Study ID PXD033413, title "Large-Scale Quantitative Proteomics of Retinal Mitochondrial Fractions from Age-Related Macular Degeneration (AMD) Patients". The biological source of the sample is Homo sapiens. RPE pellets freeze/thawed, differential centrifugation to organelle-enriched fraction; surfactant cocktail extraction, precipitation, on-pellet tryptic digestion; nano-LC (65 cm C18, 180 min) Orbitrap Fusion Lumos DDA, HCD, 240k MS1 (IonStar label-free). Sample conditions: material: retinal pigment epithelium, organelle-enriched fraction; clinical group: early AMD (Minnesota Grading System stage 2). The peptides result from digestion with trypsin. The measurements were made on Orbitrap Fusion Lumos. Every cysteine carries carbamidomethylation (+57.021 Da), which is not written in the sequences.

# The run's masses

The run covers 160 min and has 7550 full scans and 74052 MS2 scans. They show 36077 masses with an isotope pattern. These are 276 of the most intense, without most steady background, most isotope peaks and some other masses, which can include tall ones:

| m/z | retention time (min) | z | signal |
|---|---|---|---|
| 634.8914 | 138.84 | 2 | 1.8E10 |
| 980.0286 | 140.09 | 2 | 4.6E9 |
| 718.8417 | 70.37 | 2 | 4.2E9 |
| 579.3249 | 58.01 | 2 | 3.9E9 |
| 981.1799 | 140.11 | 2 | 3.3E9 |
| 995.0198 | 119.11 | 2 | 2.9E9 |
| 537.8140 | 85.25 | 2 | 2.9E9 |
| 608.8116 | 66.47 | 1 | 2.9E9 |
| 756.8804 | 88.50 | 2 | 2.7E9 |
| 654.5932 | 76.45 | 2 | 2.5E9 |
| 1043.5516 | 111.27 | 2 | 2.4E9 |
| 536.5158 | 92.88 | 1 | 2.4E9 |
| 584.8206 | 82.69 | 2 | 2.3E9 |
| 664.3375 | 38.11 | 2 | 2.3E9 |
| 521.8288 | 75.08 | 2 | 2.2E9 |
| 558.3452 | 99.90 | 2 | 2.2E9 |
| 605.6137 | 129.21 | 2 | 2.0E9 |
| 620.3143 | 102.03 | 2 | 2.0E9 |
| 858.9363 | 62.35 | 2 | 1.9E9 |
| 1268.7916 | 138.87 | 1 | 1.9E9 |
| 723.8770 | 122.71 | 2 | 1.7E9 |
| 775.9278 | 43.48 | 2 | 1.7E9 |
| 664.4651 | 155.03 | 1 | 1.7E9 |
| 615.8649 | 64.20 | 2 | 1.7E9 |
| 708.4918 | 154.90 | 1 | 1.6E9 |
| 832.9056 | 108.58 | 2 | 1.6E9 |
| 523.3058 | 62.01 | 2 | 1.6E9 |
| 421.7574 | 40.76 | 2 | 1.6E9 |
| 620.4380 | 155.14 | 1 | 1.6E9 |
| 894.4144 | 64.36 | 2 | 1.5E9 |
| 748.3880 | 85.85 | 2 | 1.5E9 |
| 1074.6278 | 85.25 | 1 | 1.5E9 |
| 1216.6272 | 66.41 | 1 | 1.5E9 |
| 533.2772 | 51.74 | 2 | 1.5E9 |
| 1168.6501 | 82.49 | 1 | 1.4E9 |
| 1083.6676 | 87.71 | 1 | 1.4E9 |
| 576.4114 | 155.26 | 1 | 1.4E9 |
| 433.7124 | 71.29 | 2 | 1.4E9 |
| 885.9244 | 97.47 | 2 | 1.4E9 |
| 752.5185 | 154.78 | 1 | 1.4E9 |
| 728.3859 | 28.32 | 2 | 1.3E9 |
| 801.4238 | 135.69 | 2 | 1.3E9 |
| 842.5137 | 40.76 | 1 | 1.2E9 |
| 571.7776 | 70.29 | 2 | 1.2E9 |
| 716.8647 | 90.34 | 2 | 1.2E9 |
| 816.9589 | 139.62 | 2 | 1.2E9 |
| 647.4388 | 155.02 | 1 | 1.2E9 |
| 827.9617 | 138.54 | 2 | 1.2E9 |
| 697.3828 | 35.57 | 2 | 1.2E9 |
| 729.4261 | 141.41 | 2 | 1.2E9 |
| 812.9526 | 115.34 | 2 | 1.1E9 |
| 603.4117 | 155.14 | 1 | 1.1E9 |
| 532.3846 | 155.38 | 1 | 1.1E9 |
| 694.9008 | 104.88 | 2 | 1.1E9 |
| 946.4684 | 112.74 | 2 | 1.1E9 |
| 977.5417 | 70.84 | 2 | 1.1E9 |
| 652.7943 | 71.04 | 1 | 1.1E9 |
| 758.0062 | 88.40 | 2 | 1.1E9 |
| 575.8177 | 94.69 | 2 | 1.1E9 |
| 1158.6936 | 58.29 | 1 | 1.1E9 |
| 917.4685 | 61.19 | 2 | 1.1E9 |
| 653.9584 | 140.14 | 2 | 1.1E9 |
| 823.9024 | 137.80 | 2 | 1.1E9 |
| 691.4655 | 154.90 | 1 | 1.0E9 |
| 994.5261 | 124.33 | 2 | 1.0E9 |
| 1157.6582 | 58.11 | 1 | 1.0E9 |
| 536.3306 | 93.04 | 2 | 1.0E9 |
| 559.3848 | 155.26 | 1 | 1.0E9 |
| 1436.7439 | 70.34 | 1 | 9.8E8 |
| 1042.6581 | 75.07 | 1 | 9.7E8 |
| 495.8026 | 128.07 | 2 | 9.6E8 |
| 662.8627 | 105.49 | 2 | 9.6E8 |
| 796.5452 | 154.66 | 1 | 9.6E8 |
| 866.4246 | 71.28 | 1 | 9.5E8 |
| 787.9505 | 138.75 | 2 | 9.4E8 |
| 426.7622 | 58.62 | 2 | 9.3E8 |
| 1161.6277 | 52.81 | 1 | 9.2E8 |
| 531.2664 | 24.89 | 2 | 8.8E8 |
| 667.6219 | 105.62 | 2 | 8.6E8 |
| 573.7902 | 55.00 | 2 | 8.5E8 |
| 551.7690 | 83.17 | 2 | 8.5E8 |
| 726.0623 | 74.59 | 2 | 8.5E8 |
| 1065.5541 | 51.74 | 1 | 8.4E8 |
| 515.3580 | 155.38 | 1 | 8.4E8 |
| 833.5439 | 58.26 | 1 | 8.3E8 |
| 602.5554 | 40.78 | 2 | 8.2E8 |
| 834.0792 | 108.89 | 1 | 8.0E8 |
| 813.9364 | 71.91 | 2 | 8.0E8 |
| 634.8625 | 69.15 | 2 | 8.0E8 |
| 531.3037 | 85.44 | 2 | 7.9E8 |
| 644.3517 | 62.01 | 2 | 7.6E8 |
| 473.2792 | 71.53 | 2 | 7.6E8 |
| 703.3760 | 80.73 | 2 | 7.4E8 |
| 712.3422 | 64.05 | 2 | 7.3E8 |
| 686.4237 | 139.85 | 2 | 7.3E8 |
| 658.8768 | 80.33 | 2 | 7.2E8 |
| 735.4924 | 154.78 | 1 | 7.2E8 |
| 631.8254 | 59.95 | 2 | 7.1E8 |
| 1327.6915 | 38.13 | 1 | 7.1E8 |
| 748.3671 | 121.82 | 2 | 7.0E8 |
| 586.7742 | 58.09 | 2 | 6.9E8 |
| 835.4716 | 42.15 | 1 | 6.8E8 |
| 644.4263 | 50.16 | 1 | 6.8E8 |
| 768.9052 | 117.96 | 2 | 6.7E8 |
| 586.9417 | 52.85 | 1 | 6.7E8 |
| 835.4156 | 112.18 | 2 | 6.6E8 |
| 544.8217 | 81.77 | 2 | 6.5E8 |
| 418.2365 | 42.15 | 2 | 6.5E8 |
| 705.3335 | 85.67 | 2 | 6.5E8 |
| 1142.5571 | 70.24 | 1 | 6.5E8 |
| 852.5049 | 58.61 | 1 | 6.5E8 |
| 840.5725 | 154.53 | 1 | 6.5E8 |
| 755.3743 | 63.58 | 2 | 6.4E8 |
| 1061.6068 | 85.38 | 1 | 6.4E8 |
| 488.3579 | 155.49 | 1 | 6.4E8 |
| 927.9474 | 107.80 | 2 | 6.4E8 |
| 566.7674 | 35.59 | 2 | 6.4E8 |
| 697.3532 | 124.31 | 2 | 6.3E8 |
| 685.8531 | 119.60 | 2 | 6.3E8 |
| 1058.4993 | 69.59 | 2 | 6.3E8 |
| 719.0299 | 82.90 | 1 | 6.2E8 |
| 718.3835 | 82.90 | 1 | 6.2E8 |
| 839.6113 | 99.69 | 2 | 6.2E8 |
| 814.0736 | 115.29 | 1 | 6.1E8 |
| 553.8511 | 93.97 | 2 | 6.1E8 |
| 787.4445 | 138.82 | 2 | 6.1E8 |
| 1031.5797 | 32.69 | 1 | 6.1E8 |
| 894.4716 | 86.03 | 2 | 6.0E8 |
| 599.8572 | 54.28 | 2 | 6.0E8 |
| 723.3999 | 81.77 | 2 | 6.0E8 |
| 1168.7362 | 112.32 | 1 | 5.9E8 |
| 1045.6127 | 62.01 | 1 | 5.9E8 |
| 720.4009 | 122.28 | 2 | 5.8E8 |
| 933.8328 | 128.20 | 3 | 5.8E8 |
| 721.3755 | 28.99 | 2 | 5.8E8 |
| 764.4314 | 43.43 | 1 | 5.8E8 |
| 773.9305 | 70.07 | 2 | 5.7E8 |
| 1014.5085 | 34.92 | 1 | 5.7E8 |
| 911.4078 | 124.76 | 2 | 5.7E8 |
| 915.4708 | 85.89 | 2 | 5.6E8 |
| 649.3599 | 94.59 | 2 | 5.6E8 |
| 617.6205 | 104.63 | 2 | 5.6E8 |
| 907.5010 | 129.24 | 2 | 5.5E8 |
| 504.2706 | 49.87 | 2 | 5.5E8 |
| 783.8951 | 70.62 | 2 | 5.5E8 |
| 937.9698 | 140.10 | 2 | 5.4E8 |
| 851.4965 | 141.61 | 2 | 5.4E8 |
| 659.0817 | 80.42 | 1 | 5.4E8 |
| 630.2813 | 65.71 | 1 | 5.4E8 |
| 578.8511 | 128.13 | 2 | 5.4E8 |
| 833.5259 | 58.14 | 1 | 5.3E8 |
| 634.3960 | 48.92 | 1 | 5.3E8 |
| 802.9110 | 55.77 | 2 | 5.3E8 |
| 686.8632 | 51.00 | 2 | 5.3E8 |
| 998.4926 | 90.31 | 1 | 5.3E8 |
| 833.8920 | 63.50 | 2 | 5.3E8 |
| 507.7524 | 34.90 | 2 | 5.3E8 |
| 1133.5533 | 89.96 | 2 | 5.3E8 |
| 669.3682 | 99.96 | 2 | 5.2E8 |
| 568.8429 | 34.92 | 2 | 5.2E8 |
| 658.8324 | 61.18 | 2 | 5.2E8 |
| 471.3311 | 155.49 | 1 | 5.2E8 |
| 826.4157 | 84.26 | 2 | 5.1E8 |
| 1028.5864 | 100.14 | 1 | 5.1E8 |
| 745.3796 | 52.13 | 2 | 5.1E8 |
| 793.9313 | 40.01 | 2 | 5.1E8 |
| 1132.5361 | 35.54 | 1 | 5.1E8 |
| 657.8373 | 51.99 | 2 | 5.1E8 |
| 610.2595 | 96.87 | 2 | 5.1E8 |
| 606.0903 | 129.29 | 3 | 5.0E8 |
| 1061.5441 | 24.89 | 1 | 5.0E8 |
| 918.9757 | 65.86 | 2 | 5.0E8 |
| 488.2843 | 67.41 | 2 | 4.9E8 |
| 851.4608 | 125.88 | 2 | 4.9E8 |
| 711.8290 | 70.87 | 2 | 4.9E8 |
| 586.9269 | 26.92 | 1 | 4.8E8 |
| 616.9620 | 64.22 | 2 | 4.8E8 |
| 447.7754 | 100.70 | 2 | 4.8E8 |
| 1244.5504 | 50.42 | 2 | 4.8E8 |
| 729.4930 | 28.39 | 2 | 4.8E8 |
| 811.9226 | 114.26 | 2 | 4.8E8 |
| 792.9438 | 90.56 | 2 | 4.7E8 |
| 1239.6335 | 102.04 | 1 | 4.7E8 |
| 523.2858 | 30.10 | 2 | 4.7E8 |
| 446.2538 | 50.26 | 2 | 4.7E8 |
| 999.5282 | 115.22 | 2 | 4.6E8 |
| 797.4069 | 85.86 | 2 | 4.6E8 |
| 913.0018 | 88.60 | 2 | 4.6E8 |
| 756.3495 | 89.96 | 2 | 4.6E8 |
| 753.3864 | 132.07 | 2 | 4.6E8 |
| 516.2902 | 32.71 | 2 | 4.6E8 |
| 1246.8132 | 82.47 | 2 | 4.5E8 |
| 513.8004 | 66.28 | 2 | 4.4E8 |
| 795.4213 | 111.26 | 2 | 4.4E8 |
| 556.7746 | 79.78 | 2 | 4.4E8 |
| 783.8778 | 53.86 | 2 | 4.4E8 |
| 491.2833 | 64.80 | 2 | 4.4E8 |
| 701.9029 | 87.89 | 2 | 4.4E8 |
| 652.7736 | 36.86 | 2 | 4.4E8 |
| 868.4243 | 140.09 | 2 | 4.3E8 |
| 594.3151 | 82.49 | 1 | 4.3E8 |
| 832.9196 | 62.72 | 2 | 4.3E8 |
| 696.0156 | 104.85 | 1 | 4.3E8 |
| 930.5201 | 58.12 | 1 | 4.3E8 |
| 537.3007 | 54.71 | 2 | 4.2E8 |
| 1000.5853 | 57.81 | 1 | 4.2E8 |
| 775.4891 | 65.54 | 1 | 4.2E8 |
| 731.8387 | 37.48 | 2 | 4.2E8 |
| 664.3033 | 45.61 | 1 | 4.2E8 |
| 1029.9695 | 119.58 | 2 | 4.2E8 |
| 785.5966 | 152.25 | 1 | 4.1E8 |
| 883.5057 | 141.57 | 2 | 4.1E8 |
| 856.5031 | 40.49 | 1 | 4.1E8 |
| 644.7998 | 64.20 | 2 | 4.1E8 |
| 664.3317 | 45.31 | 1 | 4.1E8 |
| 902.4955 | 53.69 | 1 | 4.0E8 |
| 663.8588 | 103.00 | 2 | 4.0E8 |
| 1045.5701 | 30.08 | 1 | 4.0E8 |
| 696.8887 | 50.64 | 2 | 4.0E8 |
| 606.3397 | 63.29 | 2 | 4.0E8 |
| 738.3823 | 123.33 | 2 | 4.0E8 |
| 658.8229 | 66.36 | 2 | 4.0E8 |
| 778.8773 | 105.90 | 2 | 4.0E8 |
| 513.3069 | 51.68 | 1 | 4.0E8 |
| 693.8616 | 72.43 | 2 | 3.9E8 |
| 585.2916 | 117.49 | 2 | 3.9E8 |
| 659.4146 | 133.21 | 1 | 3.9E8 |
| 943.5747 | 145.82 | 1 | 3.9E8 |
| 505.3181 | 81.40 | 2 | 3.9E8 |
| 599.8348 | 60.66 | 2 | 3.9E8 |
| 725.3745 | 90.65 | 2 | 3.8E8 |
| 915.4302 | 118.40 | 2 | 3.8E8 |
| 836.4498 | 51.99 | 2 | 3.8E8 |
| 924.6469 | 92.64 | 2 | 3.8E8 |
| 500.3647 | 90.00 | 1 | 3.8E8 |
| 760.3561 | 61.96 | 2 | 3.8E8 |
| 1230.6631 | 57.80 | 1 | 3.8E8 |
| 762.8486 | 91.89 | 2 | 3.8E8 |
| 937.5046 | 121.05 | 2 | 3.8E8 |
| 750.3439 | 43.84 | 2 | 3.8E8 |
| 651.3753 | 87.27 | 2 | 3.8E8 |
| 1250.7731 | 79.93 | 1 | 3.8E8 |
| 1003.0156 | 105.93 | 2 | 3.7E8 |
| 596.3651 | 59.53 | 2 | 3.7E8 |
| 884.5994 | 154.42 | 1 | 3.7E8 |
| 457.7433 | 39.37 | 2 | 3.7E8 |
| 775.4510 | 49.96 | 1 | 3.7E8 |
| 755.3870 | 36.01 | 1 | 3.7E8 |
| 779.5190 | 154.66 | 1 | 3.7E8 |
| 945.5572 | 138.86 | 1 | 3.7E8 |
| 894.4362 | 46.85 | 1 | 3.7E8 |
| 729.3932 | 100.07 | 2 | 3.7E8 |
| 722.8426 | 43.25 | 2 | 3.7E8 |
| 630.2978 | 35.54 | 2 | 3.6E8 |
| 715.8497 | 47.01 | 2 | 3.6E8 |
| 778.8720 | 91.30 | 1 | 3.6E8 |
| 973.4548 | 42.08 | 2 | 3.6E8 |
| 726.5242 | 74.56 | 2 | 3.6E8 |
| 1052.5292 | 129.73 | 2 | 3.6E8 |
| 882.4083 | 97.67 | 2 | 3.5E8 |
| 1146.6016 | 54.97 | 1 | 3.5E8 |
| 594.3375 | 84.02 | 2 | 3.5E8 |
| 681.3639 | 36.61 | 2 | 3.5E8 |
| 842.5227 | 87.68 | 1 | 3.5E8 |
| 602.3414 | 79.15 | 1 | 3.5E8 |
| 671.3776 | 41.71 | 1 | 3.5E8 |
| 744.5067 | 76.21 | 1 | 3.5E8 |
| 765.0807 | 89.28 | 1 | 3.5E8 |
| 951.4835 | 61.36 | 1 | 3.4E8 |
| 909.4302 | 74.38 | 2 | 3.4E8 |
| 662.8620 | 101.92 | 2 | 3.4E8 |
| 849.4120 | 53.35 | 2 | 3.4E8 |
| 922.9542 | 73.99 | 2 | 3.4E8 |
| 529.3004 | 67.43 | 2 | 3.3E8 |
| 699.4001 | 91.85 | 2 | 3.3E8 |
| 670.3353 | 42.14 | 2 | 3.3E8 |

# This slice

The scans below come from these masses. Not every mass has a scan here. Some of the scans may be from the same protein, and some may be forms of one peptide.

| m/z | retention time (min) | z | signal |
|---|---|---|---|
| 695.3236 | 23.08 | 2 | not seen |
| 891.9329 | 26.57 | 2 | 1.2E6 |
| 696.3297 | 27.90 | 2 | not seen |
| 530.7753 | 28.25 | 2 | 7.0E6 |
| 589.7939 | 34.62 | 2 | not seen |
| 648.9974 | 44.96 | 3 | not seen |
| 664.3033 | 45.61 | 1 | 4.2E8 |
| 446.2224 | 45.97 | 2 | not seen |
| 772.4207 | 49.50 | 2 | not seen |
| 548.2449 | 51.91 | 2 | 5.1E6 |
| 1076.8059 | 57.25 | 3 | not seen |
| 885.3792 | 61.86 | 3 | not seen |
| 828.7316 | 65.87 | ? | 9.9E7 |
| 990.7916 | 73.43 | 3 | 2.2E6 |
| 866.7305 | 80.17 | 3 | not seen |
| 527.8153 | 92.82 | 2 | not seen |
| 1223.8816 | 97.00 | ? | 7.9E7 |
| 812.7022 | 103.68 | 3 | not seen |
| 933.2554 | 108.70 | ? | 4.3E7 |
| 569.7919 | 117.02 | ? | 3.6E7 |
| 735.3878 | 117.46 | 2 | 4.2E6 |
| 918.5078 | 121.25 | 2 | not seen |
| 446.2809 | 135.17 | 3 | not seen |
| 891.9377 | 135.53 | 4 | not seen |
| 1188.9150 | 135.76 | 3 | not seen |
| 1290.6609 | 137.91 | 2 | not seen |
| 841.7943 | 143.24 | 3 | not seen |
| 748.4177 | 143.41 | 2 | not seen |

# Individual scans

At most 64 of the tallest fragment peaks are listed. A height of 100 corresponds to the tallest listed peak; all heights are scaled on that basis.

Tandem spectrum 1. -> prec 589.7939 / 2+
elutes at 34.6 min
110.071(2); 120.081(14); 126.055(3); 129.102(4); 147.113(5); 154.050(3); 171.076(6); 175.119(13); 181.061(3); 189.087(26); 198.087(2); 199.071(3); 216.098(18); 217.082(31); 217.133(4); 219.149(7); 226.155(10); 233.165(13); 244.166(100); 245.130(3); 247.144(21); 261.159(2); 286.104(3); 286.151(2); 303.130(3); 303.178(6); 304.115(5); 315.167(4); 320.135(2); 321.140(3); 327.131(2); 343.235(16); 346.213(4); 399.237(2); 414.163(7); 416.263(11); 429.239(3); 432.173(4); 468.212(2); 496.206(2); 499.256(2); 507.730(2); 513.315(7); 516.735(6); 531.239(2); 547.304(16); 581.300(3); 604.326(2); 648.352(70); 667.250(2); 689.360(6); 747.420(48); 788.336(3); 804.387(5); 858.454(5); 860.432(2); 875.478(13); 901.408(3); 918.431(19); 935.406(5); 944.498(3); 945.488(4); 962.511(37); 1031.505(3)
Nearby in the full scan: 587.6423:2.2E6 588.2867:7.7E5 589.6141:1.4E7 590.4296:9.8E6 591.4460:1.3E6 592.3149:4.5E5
Explained peaks: 175.119 [y_1 +R], 303.178 [y_2 +Q], 416.263 [y_3 +L], 547.304 [y_4 +M], 648.352 [y_5 +T], 747.420 [y_6 +V], 875.478 [y_7 +Q], 962.511 [y_8 +S], 217.082 [b_2 +SE], 304.115 [b_3 +S], 432.173 [b_4 +Q], 531.239 [b_5 +V], 286.151 [y_2-NH3], 399.237 [y_3-NH3], 858.454 [y_7-NH3], 429.239 [y_7-H2O²⁺], 944.498 [y_8-H2O], 945.488 [y_8-NH3], 199.071 [b_2-H2O], 286.104 [b_3-H2O], 414.163 [b_4-H2O], 189.087 [a_2], 198.087 [internal-SQ-H2O], 216.098 [internal-SQ], 315.167 [internal-SQV]
Candidate: SESQVTMLQR 0.99
From: Cationic amino acid transporter 2 (SLC7A2, P52569)

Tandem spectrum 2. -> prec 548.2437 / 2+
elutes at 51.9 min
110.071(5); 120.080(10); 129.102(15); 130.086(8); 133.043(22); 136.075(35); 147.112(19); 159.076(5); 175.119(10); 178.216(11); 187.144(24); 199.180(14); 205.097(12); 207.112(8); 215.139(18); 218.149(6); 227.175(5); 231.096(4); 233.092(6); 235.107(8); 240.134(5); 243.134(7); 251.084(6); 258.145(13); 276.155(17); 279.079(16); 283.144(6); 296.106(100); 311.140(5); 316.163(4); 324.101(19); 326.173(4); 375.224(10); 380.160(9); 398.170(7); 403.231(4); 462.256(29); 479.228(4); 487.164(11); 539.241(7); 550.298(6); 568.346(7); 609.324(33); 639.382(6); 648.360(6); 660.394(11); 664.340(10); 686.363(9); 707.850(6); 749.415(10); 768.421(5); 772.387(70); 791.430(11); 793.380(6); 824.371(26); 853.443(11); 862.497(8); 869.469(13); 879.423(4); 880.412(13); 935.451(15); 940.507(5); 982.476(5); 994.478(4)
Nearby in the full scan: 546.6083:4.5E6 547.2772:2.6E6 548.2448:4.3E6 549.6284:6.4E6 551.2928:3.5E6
Explained peaks: 147.112 [y_1 +K], 276.155 [y_2 +E], 375.224 [y_3 +V], 462.256 [y_4 +S], 609.324 [y_5 +F], 772.387 [y_6 +Y], 935.451 [y_7 +Y], 324.101 [b_2 +CY], 487.164 [b_3 +Y], 129.102 [y_1-H2O], 130.086 [y_1-NH3], 258.145 [y_2-H2O], 133.043 [a_1], 296.106 [a_2], 539.241 [precursor-H2O²⁺], 207.112 [internal-FS-CO], 235.107 [internal-FS], 283.144 [internal-YF-CO], 311.140 [internal-YF], 380.160 [internal-YFS-H2O], 398.170 [internal-YFS], 120.080 [imm F], 136.075 [imm Y]
Candidate: CYYFSVEK 0.99
From: Collectin-12 (COLEC12, Q5KU26)

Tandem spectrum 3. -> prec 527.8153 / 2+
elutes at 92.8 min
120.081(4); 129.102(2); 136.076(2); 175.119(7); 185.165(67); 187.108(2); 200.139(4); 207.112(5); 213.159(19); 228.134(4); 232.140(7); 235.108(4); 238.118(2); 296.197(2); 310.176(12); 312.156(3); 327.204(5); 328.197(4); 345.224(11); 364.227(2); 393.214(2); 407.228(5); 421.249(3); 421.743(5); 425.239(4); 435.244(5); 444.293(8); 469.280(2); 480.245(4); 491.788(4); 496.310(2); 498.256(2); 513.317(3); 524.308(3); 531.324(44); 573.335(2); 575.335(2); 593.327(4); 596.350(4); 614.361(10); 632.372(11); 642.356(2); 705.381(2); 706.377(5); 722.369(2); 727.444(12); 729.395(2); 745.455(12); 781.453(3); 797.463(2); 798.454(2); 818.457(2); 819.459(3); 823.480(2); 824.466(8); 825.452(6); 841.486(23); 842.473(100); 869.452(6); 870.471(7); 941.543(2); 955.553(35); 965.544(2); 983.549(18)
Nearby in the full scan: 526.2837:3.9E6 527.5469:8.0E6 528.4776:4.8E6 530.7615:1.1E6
Explained peaks: 175.119 [y_1 +R], 232.140 [y_2 +G], 345.224 [y_3 +L], 444.293 [y_4 +V], 531.324 [y_5 +S], 632.372 [y_6 +T], 745.455 [y_7 +I], 842.473 [y_8 +N(-17.03)], 421.743 [y_8²⁺], 955.553 [y_9 +I], 213.159 [b_2 +VI], 310.176 [b_3 +N(-17.03)], 524.308 [b_5 +IT], 328.197 [y_3-NH3], 513.317 [y_5-H2O], 614.361 [y_6-H2O], 727.444 [y_7-H2O], 364.227 [y_7-H2O²⁺], 824.466 [y_8-H2O], 825.452 [y_8-NH3], 469.280 [y_9-H2O²⁺], 593.327 [b_6-H2O], 185.165 [a_2], 496.310 [a_5], 187.108 [internal-SV], 312.156 [internal-N(-17.03)IT], 425.239 [internal-IN(-17.03)IT]
Candidate: VIN(-17.03)ITSVLGR 0.75
From: Retinol dehydrogenase 5 (RDH5, Q92781), if the peptide is right

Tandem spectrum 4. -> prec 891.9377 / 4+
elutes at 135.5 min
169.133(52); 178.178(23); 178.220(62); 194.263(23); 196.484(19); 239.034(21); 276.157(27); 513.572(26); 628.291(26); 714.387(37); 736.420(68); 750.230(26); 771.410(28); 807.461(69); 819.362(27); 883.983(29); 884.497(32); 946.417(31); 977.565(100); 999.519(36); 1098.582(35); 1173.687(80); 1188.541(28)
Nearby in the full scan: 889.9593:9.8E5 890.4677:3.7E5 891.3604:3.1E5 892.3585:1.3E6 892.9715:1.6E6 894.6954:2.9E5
Explained peaks: 276.157 [y_2 +EK], 736.420 [y_6], 807.461 [y_7 +A], 977.565 [y_9 +GL], 1173.687 [y_11 +PV], 946.417 [b_8]
Candidate: ESGYMHIQCTKPDTVGSALNDSPVGLAAYILEK 0.60
From: Epoxide hydrolase 1 (EPHX1, P07099), if the peptide is right

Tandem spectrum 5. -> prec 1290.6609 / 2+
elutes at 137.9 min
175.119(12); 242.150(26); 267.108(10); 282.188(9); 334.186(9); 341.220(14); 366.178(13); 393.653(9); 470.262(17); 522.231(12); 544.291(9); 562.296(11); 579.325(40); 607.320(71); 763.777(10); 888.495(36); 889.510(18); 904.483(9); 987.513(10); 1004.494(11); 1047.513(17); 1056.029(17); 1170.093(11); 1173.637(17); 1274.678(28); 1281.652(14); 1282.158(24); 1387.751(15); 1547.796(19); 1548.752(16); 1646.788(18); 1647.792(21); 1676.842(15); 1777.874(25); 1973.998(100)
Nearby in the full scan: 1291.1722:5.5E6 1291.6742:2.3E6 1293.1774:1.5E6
Explained peaks: 175.119 [y_1 +R], 888.495 [y_7], 1173.637 [y_10 +GLD], 1274.678 [y_11 +T], 1387.751 [y_12 +I], 1547.796 [y_13 +C], 1676.842 [y_14 +E], 1777.874 [y_15 +T], 1973.998 [y_17 +PV], 987.513 [y_17²⁺], 1056.029 [y_18²⁺ +H], 1170.093 [y_20²⁺ +VE], 242.150 [b_2 +LQ], 341.220 [b_3 +V], 470.262 [b_4 +E], 607.320 [b_5 +H], 904.483 [b_8 +PVT], 1047.513 [y_18-NH3²⁺], 579.325 [a_5], 1281.652 [precursor-H2O²⁺], 1282.158 [precursor-NH3²⁺], 267.108 [internal-EH], 334.186 [internal-HPV], 366.178 [internal-VEH]
Candidate: LQVEHPVTECITGLDLVQEMIR 0.99
From: Propionyl-CoA carboxylase alpha chain, mitochondrial (PCCA, P05165)

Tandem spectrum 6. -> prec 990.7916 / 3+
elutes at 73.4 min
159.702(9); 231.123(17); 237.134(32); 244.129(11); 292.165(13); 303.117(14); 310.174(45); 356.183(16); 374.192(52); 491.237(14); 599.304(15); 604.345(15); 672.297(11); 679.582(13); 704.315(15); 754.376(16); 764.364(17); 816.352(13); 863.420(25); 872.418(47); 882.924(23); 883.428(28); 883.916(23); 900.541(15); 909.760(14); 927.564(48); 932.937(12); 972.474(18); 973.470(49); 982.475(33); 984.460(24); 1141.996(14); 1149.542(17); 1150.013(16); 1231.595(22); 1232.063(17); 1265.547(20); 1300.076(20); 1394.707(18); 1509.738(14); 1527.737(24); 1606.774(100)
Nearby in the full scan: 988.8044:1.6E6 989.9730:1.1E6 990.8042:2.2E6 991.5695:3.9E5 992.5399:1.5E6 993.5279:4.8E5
Explained peaks: 310.174 [y_2 +YK], 754.376 [y_6], 982.475 [y_8 +DI], 1527.737 [y_13], 764.364 [y_13²⁺], 1149.542 [y_20²⁺], 672.297 [b_5], 292.165 [y_2-H2O], 1509.738 [y_13-H2O], 973.470 [y_17-H2O²⁺], 491.237 [b_4-H2O], 1265.547 [b_22-NH3²⁺], 984.460 [precursor-H2O³⁺]
Candidate: QDKHYGYNSYSVSNSEKDIMAEIYK picked at isotope +1 0.60
From: Cathepsin B (CTSB, P07858), if the peptide is right

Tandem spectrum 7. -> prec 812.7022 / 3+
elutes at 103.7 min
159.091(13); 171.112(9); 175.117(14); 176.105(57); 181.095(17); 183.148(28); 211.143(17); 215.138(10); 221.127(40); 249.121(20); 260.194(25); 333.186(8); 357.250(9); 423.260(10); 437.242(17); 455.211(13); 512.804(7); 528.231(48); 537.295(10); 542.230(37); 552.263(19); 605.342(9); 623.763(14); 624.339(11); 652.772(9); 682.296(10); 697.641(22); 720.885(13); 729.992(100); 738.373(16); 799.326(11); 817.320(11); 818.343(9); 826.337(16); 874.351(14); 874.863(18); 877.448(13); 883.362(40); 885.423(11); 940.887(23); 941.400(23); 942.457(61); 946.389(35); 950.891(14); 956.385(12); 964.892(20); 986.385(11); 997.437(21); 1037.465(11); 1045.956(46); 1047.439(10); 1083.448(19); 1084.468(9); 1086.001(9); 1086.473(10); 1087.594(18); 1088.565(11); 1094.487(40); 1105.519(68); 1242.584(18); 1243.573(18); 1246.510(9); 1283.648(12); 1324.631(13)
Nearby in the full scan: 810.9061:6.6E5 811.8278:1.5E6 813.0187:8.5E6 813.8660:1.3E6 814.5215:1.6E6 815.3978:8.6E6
Explained peaks: 260.194 [y_2 +LK], 423.260 [y_3 +Y], 537.295 [y_4 +N], 624.339 [y_5 +S], 738.373 [y_6 +N], 885.423 [y_7 +F], 942.457 [y_8 +G], 1105.519 [y_9 +Y], 1242.584 [y_10 +H], 940.887 [y_15²⁺], 997.437 [y_16²⁺ +L], 1045.956 [y_17²⁺ +P], 697.641 [y_17³⁺], 1094.487 [y_18²⁺ +P], 729.992 [y_18³⁺], 249.121 [b_2 +FT], 1047.439 [b_9], 1037.465 [y_17-NH3²⁺], 941.400 [b_16-H2O²⁺], 221.127 [a_2], 455.211 [internal-PLED], 552.263 [internal-PPLED]
Candidate: FTPPLEDSCFHYGFNSNYLK 0.99
From: Epoxide hydrolase 1 (EPHX1, P07099)

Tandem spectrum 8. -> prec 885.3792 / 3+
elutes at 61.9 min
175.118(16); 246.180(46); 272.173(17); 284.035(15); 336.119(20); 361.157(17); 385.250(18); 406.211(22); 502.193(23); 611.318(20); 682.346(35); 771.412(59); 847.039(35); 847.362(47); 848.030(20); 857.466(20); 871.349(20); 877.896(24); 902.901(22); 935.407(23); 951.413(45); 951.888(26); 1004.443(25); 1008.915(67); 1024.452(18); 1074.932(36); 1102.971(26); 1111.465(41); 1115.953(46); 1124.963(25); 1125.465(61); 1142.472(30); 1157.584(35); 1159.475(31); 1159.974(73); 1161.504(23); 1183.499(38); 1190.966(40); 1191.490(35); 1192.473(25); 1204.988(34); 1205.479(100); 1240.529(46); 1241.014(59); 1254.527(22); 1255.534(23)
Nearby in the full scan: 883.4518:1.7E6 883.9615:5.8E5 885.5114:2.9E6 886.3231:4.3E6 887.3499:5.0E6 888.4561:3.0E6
Explained peaks: 246.180 [y_2 +VK], 406.211 [y_3 +C], 1024.452 [y_8], 847.039 [y_20³⁺], 336.119 [b_3 +DGY], 1142.472 [b_9], 951.413 [b_15²⁺], 1008.915 [b_16²⁺ +D], 1124.963 [b_18²⁺ +MT], 1204.988 [b_19²⁺ +C], 1254.527 [b_20²⁺ +V], 1004.443 [y_16-NH3²⁺], 1115.953 [b_18-H2O²⁺], 1125.465 [b_18²⁺ iso1]
Candidate: DGYYMRPCVLTNCRDDMTCVK 0.90
From: 4-trimethylaminobutyraldehyde dehydrogenase (ALDH9A1, P49189)

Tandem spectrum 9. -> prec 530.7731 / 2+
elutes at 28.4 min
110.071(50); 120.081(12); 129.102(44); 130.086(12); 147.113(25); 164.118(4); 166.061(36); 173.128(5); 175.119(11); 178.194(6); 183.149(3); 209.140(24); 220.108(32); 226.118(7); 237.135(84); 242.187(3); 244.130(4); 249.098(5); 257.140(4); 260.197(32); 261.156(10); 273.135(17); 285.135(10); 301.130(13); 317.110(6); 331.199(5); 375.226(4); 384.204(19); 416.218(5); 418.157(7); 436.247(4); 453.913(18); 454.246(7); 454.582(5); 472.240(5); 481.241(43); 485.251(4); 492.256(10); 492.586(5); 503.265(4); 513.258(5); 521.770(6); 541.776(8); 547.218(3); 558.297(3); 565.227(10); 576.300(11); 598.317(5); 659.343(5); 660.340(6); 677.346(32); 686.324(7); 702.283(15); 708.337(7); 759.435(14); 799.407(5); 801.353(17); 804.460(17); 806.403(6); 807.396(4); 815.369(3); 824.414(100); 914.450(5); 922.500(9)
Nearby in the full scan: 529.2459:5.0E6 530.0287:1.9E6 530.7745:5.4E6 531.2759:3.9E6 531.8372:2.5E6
Explained peaks: 147.113 [y_1 +K], 260.197 [y_2 +L], 375.226 [y_3 +D], 576.300 [y_5 +SN], 677.346 [y_6 +T], 824.414 [y_7 +F], 481.241 [y_8²⁺ +H], 237.135 [b_2 +VH], 384.204 [b_3 +F], 485.251 [b_4 +T], 686.324 [b_6 +SN], 801.353 [b_7 +D], 129.102 [y_1-H2O], 130.086 [y_1-NH3], 242.187 [y_2-H2O], 472.240 [y_4-NH3], 659.343 [y_6-H2O], 806.403 [y_7-H2O], 807.396 [y_7-NH3], 209.140 [a_2], 521.770 [precursor-H2O²⁺], 257.140 [internal-HF-CO], 285.135 [internal-HF], 317.110 [internal-SND], 418.157 [internal-TSND], 110.071 [imm H], 120.081 [imm F]
Candidate: VHFTSNDLK 0.99
From: Coxsackievirus and adenovirus receptor (CXADR, P78310)

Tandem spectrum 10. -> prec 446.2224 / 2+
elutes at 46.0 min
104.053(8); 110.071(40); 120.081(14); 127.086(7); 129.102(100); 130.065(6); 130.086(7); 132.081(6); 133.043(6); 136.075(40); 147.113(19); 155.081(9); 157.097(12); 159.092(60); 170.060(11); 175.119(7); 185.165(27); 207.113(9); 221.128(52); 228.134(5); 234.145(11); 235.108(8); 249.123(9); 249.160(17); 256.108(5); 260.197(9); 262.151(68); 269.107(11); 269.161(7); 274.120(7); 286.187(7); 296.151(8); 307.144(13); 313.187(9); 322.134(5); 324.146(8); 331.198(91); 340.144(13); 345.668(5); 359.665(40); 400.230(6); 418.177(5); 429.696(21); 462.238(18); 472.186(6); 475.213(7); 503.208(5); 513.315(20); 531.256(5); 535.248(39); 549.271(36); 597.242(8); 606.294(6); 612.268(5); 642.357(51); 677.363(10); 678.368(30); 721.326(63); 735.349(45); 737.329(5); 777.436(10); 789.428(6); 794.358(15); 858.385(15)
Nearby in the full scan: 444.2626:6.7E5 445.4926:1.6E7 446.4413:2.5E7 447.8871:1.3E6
Explained peaks: 147.113 [y_1 +K], 234.145 [y_2 +S], 331.198 [y_3 +P], 462.238 [y_4 +M], 549.271 [y_5 +S], 735.349 [y_6 +W], 157.097 [b_2 +GV], 130.086 [y_1-NH3], 313.187 [y_3-H2O], 531.256 [y_5-H2O], 359.665 [y_6-NH3²⁺], 129.102 [a_2], 104.053 [imm M], 159.092 [imm W]
Candidate: GVWSMPSK 0.99
From: Palmitoyl-protein thioesterase ABHD10, mitochondrial (ABHD10, Q9NUJ1)

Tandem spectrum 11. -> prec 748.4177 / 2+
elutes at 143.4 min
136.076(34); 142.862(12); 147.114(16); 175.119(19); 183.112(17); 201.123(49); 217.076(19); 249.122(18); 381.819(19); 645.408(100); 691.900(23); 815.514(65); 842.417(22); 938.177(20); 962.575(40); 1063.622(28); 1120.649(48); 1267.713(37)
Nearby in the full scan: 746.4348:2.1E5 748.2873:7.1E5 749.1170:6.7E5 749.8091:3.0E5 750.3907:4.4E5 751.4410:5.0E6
Explained peaks: 175.119 [y_1 +R], 645.408 [y_5], 815.514 [y_7 +GI], 962.575 [y_8 +F], 1063.622 [y_9 +T], 1120.649 [y_10 +G], 1267.713 [y_11 +F], 201.123 [a_2], 249.122 [internal-TF]
Candidate: EVFGTFGIPFLLR 0.99
From: Ubiquitin carboxyl-terminal hydrolase 7 (USP7, Q93009)

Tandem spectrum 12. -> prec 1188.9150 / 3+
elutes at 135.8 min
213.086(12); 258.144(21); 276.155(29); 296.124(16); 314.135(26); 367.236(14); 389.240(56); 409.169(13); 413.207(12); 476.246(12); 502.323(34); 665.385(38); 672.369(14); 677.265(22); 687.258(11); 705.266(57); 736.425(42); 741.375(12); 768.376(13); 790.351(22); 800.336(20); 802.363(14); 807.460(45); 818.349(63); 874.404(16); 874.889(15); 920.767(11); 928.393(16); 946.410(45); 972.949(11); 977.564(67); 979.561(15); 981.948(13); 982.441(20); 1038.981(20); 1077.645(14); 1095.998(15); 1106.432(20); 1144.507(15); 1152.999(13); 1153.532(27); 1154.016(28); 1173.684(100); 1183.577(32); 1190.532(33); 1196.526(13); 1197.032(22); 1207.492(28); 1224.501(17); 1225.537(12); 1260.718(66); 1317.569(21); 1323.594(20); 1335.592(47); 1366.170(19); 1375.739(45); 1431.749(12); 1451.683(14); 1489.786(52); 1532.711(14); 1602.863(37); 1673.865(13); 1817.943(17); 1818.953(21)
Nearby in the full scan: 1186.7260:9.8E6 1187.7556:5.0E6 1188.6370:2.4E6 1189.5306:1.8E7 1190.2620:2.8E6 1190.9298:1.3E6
Explained peaks: 276.155 [y_2 +EK], 389.240 [y_3 +L], 502.323 [y_4 +I], 665.385 [y_5 +Y], 736.425 [y_6 +A], 807.460 [y_7 +A], 977.564 [y_9 +GL], 1173.684 [y_11 +PV], 1260.718 [y_12 +S], 1375.739 [y_13 +D], 1489.786 [y_14 +N], 1602.863 [y_15 +L], 1817.943 [y_18 +GSA], 705.266 [b_6], 818.349 [b_7 +I], 946.410 [b_8 +Q], 1106.432 [b_9 +C], 1207.492 [b_10 +T], 1335.592 [b_11 +K], 874.404 [b_15²⁺], 981.948 [b_18²⁺ +GSA], 1152.999 [b_21²⁺ +LND], 1196.526 [b_22²⁺ +S], 258.144 [y_2-H2O], 687.258 [b_6-H2O], 800.336 [b_7-H2O], 928.393 [b_8-H2O], 1317.569 [b_11-H2O], 1144.507 [b_21-NH3²⁺], 790.351 [a_7], 213.086 [internal-PD], 296.124 [internal-PDT-H2O], 314.135 [internal-PDT], 367.236 [internal-PVGL], 982.441 [b_18²⁺ iso1], 1197.032 [b_22²⁺ iso1], 1818.953 [y_18 iso1]
Candidate: ESGYMHIQCTKPDTVGSALNDSPVGLAAYILEK 0.99
From: Epoxide hydrolase 1 (EPHX1, P07099)

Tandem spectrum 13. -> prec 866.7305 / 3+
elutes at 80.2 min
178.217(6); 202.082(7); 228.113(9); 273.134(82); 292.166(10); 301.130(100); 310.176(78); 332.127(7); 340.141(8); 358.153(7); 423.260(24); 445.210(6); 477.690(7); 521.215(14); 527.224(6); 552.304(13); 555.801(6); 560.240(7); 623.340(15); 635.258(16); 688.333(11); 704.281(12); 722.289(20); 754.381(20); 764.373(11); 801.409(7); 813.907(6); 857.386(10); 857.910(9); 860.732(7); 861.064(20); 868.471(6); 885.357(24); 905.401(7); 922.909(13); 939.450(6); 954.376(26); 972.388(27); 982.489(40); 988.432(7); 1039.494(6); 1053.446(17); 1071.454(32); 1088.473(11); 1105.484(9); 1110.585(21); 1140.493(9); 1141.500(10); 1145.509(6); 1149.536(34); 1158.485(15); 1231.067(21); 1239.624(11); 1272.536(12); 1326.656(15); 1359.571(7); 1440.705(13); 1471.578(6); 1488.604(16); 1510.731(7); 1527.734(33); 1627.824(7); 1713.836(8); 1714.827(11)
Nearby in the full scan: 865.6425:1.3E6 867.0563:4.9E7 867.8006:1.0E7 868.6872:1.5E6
Explained peaks: 310.176 [y_2 +YK], 423.260 [y_3 +I], 552.304 [y_4 +E], 623.340 [y_5 +A], 754.381 [y_6 +M], 982.489 [y_8 +DI], 1110.585 [y_9 +K], 555.801 [y_9²⁺], 1239.624 [y_10 +E], 1326.656 [y_11 +S], 1440.705 [y_12 +N], 1527.734 [y_13 +S], 764.373 [y_13²⁺], 813.907 [y_14²⁺ +V], 1713.836 [y_15 +S], 1039.494 [y_18²⁺ +NSY], 1149.536 [y_20²⁺ +GY], 1231.067 [y_21²⁺ +Y], 301.130 [b_2 +HY], 358.153 [b_3 +G], 521.215 [b_4 +Y], 635.258 [b_5 +N], 722.289 [b_6 +S], 885.357 [b_7 +Y], 972.388 [b_8 +S], 1071.454 [b_9 +V], 1158.485 [b_10 +S], 1272.536 [b_11 +N], 1359.571 [b_12 +S], 1488.604 [b_13 +E], 922.909 [b_16²⁺ +KDI], 988.432 [b_17²⁺ +M], 1088.473 [b_19²⁺ +AE], 292.166 [y_2-H2O], 340.141 [b_3-H2O], 704.281 [b_6-H2O], 954.376 [b_8-H2O], 477.690 [b_8-H2O²⁺], 1053.446 [b_9-H2O], 527.224 [b_9-H2O²⁺], 1471.578 [b_13-NH3], 273.134 [a_2], 860.732 [precursor-H2O³⁺], 861.064 [precursor-NH3³⁺], 202.082 [internal-NS], 332.127 [internal-MAE], 445.210 [internal-IMAE], 1714.827 [y_15 iso1]
Candidate: HYGYNSYSVSNSEKDIMAEIYK 0.99
From: Cathepsin B (CTSB, P07858)

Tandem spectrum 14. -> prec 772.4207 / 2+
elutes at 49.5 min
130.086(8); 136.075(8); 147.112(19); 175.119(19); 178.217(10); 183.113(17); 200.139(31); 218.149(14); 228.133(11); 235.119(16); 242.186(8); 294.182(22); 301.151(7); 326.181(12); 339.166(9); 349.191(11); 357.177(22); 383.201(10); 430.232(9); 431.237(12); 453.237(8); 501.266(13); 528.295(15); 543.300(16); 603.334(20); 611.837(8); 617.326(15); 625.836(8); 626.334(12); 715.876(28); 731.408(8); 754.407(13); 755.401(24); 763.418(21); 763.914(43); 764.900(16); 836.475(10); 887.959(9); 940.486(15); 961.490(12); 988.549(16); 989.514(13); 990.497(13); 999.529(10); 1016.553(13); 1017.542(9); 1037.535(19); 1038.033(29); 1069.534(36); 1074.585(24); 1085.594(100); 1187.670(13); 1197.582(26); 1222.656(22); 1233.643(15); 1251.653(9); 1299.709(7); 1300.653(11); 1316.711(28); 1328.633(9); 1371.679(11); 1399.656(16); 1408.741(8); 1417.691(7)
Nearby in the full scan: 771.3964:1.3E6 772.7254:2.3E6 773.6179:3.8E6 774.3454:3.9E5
Explained peaks: 147.112 [y_1 +K], 294.182 [y_2 +F], 431.237 [y_3 +H], 528.295 [y_4 +P], 1074.585 [y_8], 1187.670 [y_9 +I], 1316.711 [y_10 +E], 228.133 [b_2 +QV], 357.177 [b_3 +E], 1016.553 [b_8], 625.836 [b_10²⁺ +PH], 130.086 [y_1-NH3], 339.166 [b_3-H2O], 453.237 [b_4-NH3], 999.529 [b_8-NH3], 1233.643 [b_10-NH3], 617.326 [b_10-NH3²⁺], 200.139 [a_2], 763.418 [precursor-H2O²⁺], 763.914 [precursor-NH3²⁺], 136.075 [imm Y]
Candidate: QVEILNRYPHFK 0.99
From: Epoxide hydrolase 1 (EPHX1, P07099)
Likely co-fragmented peptide: DNGIRPSSLEQMAK, charge 2, m/z 773.39; its peaks: 218.149 [y_2], 349.191 [y_3], 940.486 [b_9], 990.497 [y_9], 1069.534 [b_10], 1197.582 [b_11], 1328.633 [b_12], 1399.656 [b_13]

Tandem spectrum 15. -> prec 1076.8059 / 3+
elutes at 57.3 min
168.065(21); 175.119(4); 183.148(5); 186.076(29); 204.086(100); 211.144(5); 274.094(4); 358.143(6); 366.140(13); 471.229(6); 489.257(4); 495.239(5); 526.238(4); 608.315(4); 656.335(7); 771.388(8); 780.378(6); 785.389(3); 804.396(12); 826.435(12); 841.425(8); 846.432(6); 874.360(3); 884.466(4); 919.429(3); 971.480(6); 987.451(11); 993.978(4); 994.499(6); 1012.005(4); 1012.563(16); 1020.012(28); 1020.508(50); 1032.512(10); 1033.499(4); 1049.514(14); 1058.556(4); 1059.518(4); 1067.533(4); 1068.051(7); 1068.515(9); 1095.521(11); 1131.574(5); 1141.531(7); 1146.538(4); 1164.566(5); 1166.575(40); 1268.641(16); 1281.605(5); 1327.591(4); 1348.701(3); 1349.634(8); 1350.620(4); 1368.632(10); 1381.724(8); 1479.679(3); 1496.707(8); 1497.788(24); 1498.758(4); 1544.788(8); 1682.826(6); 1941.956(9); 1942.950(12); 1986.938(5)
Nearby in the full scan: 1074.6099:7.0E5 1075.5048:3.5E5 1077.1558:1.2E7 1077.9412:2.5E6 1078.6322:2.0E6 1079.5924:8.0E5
Explained peaks: none made
Candidate: no reliable match
Some peaks fit a peptide that may have been co-isolated: IPPYHYIHVLDQNSNVSR, charge 2, m/z 1076.55; its peaks: 175.119 [y_1], 211.144 [b_2], 608.315 [b_5], 771.388 [b_6], 804.396 [y_7], 884.466 [b_7], 919.429 [y_8], 1032.512 [y_9], 1131.574 [y_10], 1268.641 [y_11], 1348.701 [b_11], 1381.724 [y_12], 1544.788 [y_13], 1941.956 [y_16]

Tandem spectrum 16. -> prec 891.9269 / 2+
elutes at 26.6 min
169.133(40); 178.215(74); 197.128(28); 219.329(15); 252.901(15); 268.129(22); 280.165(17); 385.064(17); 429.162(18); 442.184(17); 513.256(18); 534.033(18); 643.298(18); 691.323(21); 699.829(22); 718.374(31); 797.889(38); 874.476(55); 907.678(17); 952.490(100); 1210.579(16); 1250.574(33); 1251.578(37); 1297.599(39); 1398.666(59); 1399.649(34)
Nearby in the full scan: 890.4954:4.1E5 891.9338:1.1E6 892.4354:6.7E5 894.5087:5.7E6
Explained peaks: 718.374 [y_6], 952.490 [y_8 +PH], 1210.579 [y_10 +EE], 1297.599 [y_11 +S], 1398.666 [y_12 +T], 699.829 [y_12²⁺], 797.889 [y_14²⁺ +PV], 691.323 [y_12-NH3²⁺], 268.129 [b_3-H2O], 169.133 [internal-PV-CO], 197.128 [internal-PV], 643.298 [internal-PVTSEE]
Candidate: STPVTSEEPHTNIQDK 0.90
From: Cyclic nucleotide-gated channel beta-3 (CNGB3, Q9NQW8)

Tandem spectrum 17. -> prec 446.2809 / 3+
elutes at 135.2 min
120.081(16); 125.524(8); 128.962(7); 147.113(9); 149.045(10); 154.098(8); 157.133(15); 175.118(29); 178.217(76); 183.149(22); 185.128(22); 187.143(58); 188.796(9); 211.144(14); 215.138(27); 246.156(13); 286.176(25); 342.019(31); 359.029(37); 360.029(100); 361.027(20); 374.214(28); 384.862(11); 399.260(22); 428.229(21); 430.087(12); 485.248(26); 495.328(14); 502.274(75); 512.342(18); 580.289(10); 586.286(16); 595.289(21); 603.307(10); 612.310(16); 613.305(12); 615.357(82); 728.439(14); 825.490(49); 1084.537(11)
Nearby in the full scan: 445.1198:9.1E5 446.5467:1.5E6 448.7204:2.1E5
Explained peaks: 175.118 [y_1 +R], 246.156 [y_2 +A], 374.214 [y_3 +Q], 502.274 [y_4 +Q], 615.357 [y_5 +L], 728.439 [y_6 +L], 825.490 [y_7 +P], 215.138 [b_2 +TL], 286.176 [b_3 +A], 399.260 [b_4 +L], 512.342 [b_5 +L], 485.248 [y_4-NH3], 187.143 [a_2], 157.133 [internal-LA-CO], 183.149 [internal-LP-CO], 185.128 [internal-LA], 211.144 [internal-LP]
Candidate: TLALLPLLQQAR 0.99
From: Retinol dehydrogenase 5 (RDH5, Q92781)

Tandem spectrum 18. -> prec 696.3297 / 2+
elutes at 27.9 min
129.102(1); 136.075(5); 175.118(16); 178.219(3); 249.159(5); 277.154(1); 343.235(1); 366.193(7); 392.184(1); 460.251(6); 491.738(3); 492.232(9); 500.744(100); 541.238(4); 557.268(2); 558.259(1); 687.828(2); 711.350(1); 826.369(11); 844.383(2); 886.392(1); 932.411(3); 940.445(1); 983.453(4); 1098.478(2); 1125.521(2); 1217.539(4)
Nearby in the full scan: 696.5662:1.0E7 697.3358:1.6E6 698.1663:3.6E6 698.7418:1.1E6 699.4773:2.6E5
Explained peaks: 175.118 [y_1 +R], 460.251 [y_4 +VAD], 366.193 [y_6²⁺ +RD], 500.744 [y_9²⁺ +PGD], 558.259 [y_10²⁺ +D], 277.154 [b_2 +YL], 392.184 [b_3 +D], 932.411 [b_8], 1217.539 [b_11 +VAD], 557.268 [y_5-H2O], 983.453 [y_9-NH3], 491.738 [y_9-H2O²⁺], 492.232 [y_9-NH3²⁺], 1098.478 [y_10-NH3], 249.159 [a_2], 541.238 [internal-PGDRD], 136.075 [imm Y]
Candidate: YLDPGDRDVADR 0.90
From: Rod outer segment membrane protein 1 (ROM1, Q03395)

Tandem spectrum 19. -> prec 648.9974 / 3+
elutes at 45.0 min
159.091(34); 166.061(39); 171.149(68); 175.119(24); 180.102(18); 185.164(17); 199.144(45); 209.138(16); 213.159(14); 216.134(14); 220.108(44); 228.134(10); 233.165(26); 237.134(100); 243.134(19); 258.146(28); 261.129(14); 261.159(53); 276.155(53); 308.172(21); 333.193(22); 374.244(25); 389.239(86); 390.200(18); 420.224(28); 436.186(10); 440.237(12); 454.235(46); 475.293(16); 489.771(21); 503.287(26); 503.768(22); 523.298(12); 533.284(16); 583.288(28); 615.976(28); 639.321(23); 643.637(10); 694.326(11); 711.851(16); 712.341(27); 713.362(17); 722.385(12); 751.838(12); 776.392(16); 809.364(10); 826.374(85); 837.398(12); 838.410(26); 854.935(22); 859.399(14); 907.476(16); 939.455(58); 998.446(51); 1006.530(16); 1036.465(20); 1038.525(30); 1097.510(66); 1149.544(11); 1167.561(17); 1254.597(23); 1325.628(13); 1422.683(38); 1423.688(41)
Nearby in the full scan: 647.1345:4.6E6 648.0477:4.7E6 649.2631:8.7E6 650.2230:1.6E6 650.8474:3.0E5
Explained peaks: 333.193 [y_2 +WK], 420.224 [y_3 +S], 583.288 [y_4 +Y], 826.374 [y_6 +NE], 939.455 [y_7 +I], 1038.525 [y_8 +V], 1167.561 [y_9 +E], 1254.597 [y_10 +S], 1325.628 [y_11 +A], 1422.683 [y_12 +P], 711.851 [y_12²⁺], 854.935 [y_15²⁺ +ASK], 615.976 [y_16³⁺ +H], 237.134 [b_2 +VH], 308.172 [b_3 +A], 523.298 [b_5 +SK], 454.235 [b_9²⁺], 1006.530 [b_10 +V], 503.768 [b_10²⁺], 694.326 [y_5-H2O], 1149.544 [y_9-H2O], 209.138 [a_2], 159.091 [imm W], 1423.688 [y_12 iso1]
Candidate: VHASKPASEVINEYSWK 0.99
From: Vesicle transport protein USE1 (USE1, Q9NZ43)

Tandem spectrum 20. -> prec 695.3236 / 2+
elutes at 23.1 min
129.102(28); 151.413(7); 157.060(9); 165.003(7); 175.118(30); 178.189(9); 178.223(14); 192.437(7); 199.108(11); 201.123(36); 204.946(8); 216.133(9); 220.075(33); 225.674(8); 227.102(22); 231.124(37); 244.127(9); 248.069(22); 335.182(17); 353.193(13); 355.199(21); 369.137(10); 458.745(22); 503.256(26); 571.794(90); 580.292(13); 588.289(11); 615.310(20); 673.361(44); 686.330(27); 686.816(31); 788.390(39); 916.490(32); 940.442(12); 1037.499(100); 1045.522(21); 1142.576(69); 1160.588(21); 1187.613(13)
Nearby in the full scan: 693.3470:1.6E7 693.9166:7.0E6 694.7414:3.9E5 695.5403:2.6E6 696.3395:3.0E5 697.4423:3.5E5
Explained peaks: 175.118 [y_1 +R], 503.256 [y_5], 673.361 [y_7 +GL], 788.390 [y_8 +D], 916.490 [y_9 +K], 458.745 [y_9²⁺], 1045.522 [y_10 +E], 1142.576 [y_11 +P], 571.794 [y_11²⁺], 615.310 [y_12²⁺ +S], 248.069 [b_2 +CS], 220.075 [a_2], 686.816 [precursor-NH3²⁺], 199.108 [internal-PE-CO], 216.133 [internal-KD-CO], 227.102 [internal-PE], 244.127 [internal-KD], 355.199 [internal-PEK]
Candidate: CSPEKDGLGSSPR 0.99
From: Cationic amino acid transporter 2 (SLC7A2, P52569)

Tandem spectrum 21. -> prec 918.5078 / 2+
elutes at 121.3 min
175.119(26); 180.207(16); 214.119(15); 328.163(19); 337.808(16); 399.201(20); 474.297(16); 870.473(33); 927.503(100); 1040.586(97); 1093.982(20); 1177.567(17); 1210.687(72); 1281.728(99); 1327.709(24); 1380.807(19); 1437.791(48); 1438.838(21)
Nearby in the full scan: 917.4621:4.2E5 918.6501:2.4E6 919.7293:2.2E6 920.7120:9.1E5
Explained peaks: 175.119 [y_1 +R], 870.473 [y_7], 927.503 [y_8 +G], 1040.586 [y_9 +I], 1210.687 [y_11 +GI], 1281.728 [y_12 +A], 1380.807 [y_13 +V], 214.119 [b_2 +VN], 328.163 [b_3 +N], 399.201 [b_4 +A]
Candidate: VNNAGVAGIIGPTPWLTR 0.99
From: Retinol dehydrogenase 5 (RDH5, Q92781)

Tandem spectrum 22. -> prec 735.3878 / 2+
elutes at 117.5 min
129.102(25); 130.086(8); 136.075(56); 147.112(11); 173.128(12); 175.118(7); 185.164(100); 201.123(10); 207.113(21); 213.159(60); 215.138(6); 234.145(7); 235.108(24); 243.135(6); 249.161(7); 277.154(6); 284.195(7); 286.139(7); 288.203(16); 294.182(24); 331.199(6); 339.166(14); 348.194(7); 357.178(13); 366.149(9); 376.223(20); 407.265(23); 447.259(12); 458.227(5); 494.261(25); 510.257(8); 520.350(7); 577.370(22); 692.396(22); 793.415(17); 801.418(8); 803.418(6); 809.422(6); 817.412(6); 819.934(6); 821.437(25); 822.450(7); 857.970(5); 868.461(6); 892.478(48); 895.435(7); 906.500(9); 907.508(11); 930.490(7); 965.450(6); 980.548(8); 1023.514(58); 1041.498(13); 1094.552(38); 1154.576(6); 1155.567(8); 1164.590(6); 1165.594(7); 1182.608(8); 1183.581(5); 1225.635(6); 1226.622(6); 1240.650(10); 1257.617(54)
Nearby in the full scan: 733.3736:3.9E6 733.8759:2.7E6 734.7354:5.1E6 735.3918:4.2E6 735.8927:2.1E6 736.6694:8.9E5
Explained peaks: 147.112 [y_1 +K], 294.182 [y_2 +F], 407.265 [y_3 +L], 520.350 [y_4 +L], 577.370 [y_5 +G], 692.396 [y_6 +D], 821.437 [y_7 +E], 892.478 [y_8 +A], 1023.514 [y_9 +M], 1094.552 [y_10 +A], 1257.617 [y_11 +Y], 213.159 [b_2 +VI], 376.223 [b_3 +Y], 447.259 [b_4 +A], 129.102 [y_1-H2O], 130.086 [y_1-NH3], 277.154 [y_2-NH3], 185.164 [a_2], 207.113 [internal-YA-CO], 235.108 [internal-YA], 284.195 [internal-GLL], 286.139 [internal-DGL], 348.194 [internal-IYA], 366.149 [internal-YAM], 136.075 [imm Y]
Candidate: VIYAMAEDGLLFK 0.99
From: Cationic amino acid transporter 2 (SLC7A2, P52569) (or a close relative)

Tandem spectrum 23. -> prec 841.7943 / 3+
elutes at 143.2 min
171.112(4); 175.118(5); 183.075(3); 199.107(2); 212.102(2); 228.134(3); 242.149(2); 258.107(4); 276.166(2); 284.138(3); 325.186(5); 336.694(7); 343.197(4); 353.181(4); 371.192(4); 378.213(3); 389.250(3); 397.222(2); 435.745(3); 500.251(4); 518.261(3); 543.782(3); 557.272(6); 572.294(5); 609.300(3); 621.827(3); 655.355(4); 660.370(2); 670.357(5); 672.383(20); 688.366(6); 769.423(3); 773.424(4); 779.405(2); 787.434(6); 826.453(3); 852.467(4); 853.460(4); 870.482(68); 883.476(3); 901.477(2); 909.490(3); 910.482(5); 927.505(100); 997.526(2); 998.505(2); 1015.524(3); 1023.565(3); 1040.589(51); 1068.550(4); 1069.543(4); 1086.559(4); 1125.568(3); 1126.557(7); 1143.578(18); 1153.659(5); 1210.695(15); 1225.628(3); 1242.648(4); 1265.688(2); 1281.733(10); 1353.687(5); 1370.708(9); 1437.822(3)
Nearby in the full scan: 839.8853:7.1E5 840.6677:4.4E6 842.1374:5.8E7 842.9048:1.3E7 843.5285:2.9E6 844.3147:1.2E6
Compared with scan 21, this peptide measures about 687.36 Da heavier. Recurring here: that scan's y_1, y_7, y_8, y_9, y_11 and y_12. Moved by the same mass: that scan's b_2 to 901.477 (b_9 here), b_3 to 1015.524 (b_10 here), b_4 to 1086.559 (b_11 here).
Explained peaks: 175.118 [y_1 +R], 276.166 [y_2 +T], 389.250 [y_3 +L], 672.383 [y_5 +PW], 336.694 [y_5²⁺], 773.424 [y_6 +T], 870.482 [y_7 +P], 435.745 [y_7²⁺], 927.505 [y_8 +G], 1040.589 [y_9 +I], 1210.695 [y_11 +GI], 1281.733 [y_12 +A], 1437.822 [y_14 +GV], 258.107 [b_3 +EAG], 371.192 [b_4 +L], 518.261 [b_5 +F], 688.366 [b_7 +GL], 787.434 [b_8 +V], 901.477 [b_9 +N], 1015.524 [b_10 +N], 1086.559 [b_11 +A], 1143.578 [b_12 +G], 1242.648 [b_13 +V], 1370.708 [b_15 +AG], 655.355 [y_5-NH3], 378.213 [y_6-H2O²⁺], 852.467 [y_7-H2O], 853.460 [y_7-NH3], 909.490 [y_8-H2O], 910.482 [y_8-NH3], 1023.565 [y_9-NH3], 183.075 [b_2-H2O], 353.181 [b_4-H2O], 500.251 [b_5-H2O], 557.272 [b_6-H2O], 670.357 [b_7-H2O], 769.423 [b_8-H2O], 1068.550 [b_11-H2O], 1125.568 [b_12-H2O], 1126.557 [b_12-NH3], 1225.628 [b_13-NH3], 1353.687 [b_15-NH3], 343.197 [a_4], 660.370 [a_7], 171.112 [internal-GL], 199.107 [internal-PT], 228.134 [internal-AGV], 242.149 [internal-AGL], 284.138 [internal-PW], 397.222 [internal-PWL]
Candidate: EAGLFGLVNNAGVAGIIGPTPWLTR 0.99
From: Retinol dehydrogenase 5 (RDH5, Q92781)

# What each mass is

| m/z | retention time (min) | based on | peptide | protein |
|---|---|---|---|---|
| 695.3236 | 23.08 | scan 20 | CSPEKDGLGSSPR | SLC7A2 |
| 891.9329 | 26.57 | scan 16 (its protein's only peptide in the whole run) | STPVTSEEPHTNIQDK | CNGB3 (rests on one peptide) |
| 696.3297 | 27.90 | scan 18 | YLDPGDRDVADR | ROM1 |
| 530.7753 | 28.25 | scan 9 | VHFTSNDLK | CXADR |
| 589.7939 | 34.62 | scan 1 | SESQVTMLQR | SLC7A2 |
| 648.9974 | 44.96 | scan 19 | VHASKPASEVINEYSWK | USE1 |
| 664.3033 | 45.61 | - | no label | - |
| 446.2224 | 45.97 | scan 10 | GVWSMPSK | ABHD10 |
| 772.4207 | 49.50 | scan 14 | QVEILNRYPHFK | EPHX1 |
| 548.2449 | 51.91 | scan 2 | CYYFSVEK | COLEC12 |
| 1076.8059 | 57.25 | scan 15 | no label | - |
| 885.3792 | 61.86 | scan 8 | DGYYMRPCVLTNCRDDMTCVK | ALDH9A1 |
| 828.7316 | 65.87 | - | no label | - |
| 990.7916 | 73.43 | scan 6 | QDKHYGYNSYSVSNSEKDIMAEIYK picked at isotope +1 (uncertain) | CTSB, if the peptide is right |
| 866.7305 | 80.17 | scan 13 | HYGYNSYSVSNSEKDIMAEIYK | CTSB |
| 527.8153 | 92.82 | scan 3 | VIN(-17.03)ITSVLGR (uncertain) | RDH5, if the peptide is right |
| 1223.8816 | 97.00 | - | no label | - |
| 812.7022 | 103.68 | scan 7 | FTPPLEDSCFHYGFNSNYLK | EPHX1 |
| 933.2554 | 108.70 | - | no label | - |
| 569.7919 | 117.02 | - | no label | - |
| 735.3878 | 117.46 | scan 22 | VIYAMAEDGLLFK | SLC7A2 (or a close relative) |
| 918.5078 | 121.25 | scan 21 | VNNAGVAGIIGPTPWLTR | RDH5 |
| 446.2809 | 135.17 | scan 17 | TLALLPLLQQAR | RDH5 |
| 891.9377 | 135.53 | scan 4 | ESGYMHIQCTKPDTVGSALNDSPVGLAAYILEK (uncertain) | EPHX1, if the peptide is right |
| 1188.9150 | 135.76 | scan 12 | ESGYMHIQCTKPDTVGSALNDSPVGLAAYILEK | EPHX1 |
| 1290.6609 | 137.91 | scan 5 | LQVEHPVTECITGLDLVQEMIR | PCCA |
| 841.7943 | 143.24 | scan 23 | EAGLFGLVNNAGVAGIIGPTPWLTR | RDH5 |
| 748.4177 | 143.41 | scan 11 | EVFGTFGIPFLLR | USP7 |

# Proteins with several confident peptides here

- Scans 1, 20 and 22: 3 peptides of Cationic amino acid transporter 2 (SLC7A2, P52569). These scans cover residues 363-375, 445-457 and 462-471 of its 658 residues. 1 of the peptides could also come from a close relative.
- Scans 7, 12 and 14: 3 peptides of Epoxide hydrolase 1 (EPHX1, P07099). These scans cover residues 72-91, 106-117 and 296-328 of its 455 residues. Scan 4 may belong here too.
- Scans 17, 21 and 23: 3 peptides of Retinol dehydrogenase 5 (RDH5, Q92781). These scans cover residues 102-126 and 144-155 of its 318 residues. Scan 3 may belong here too.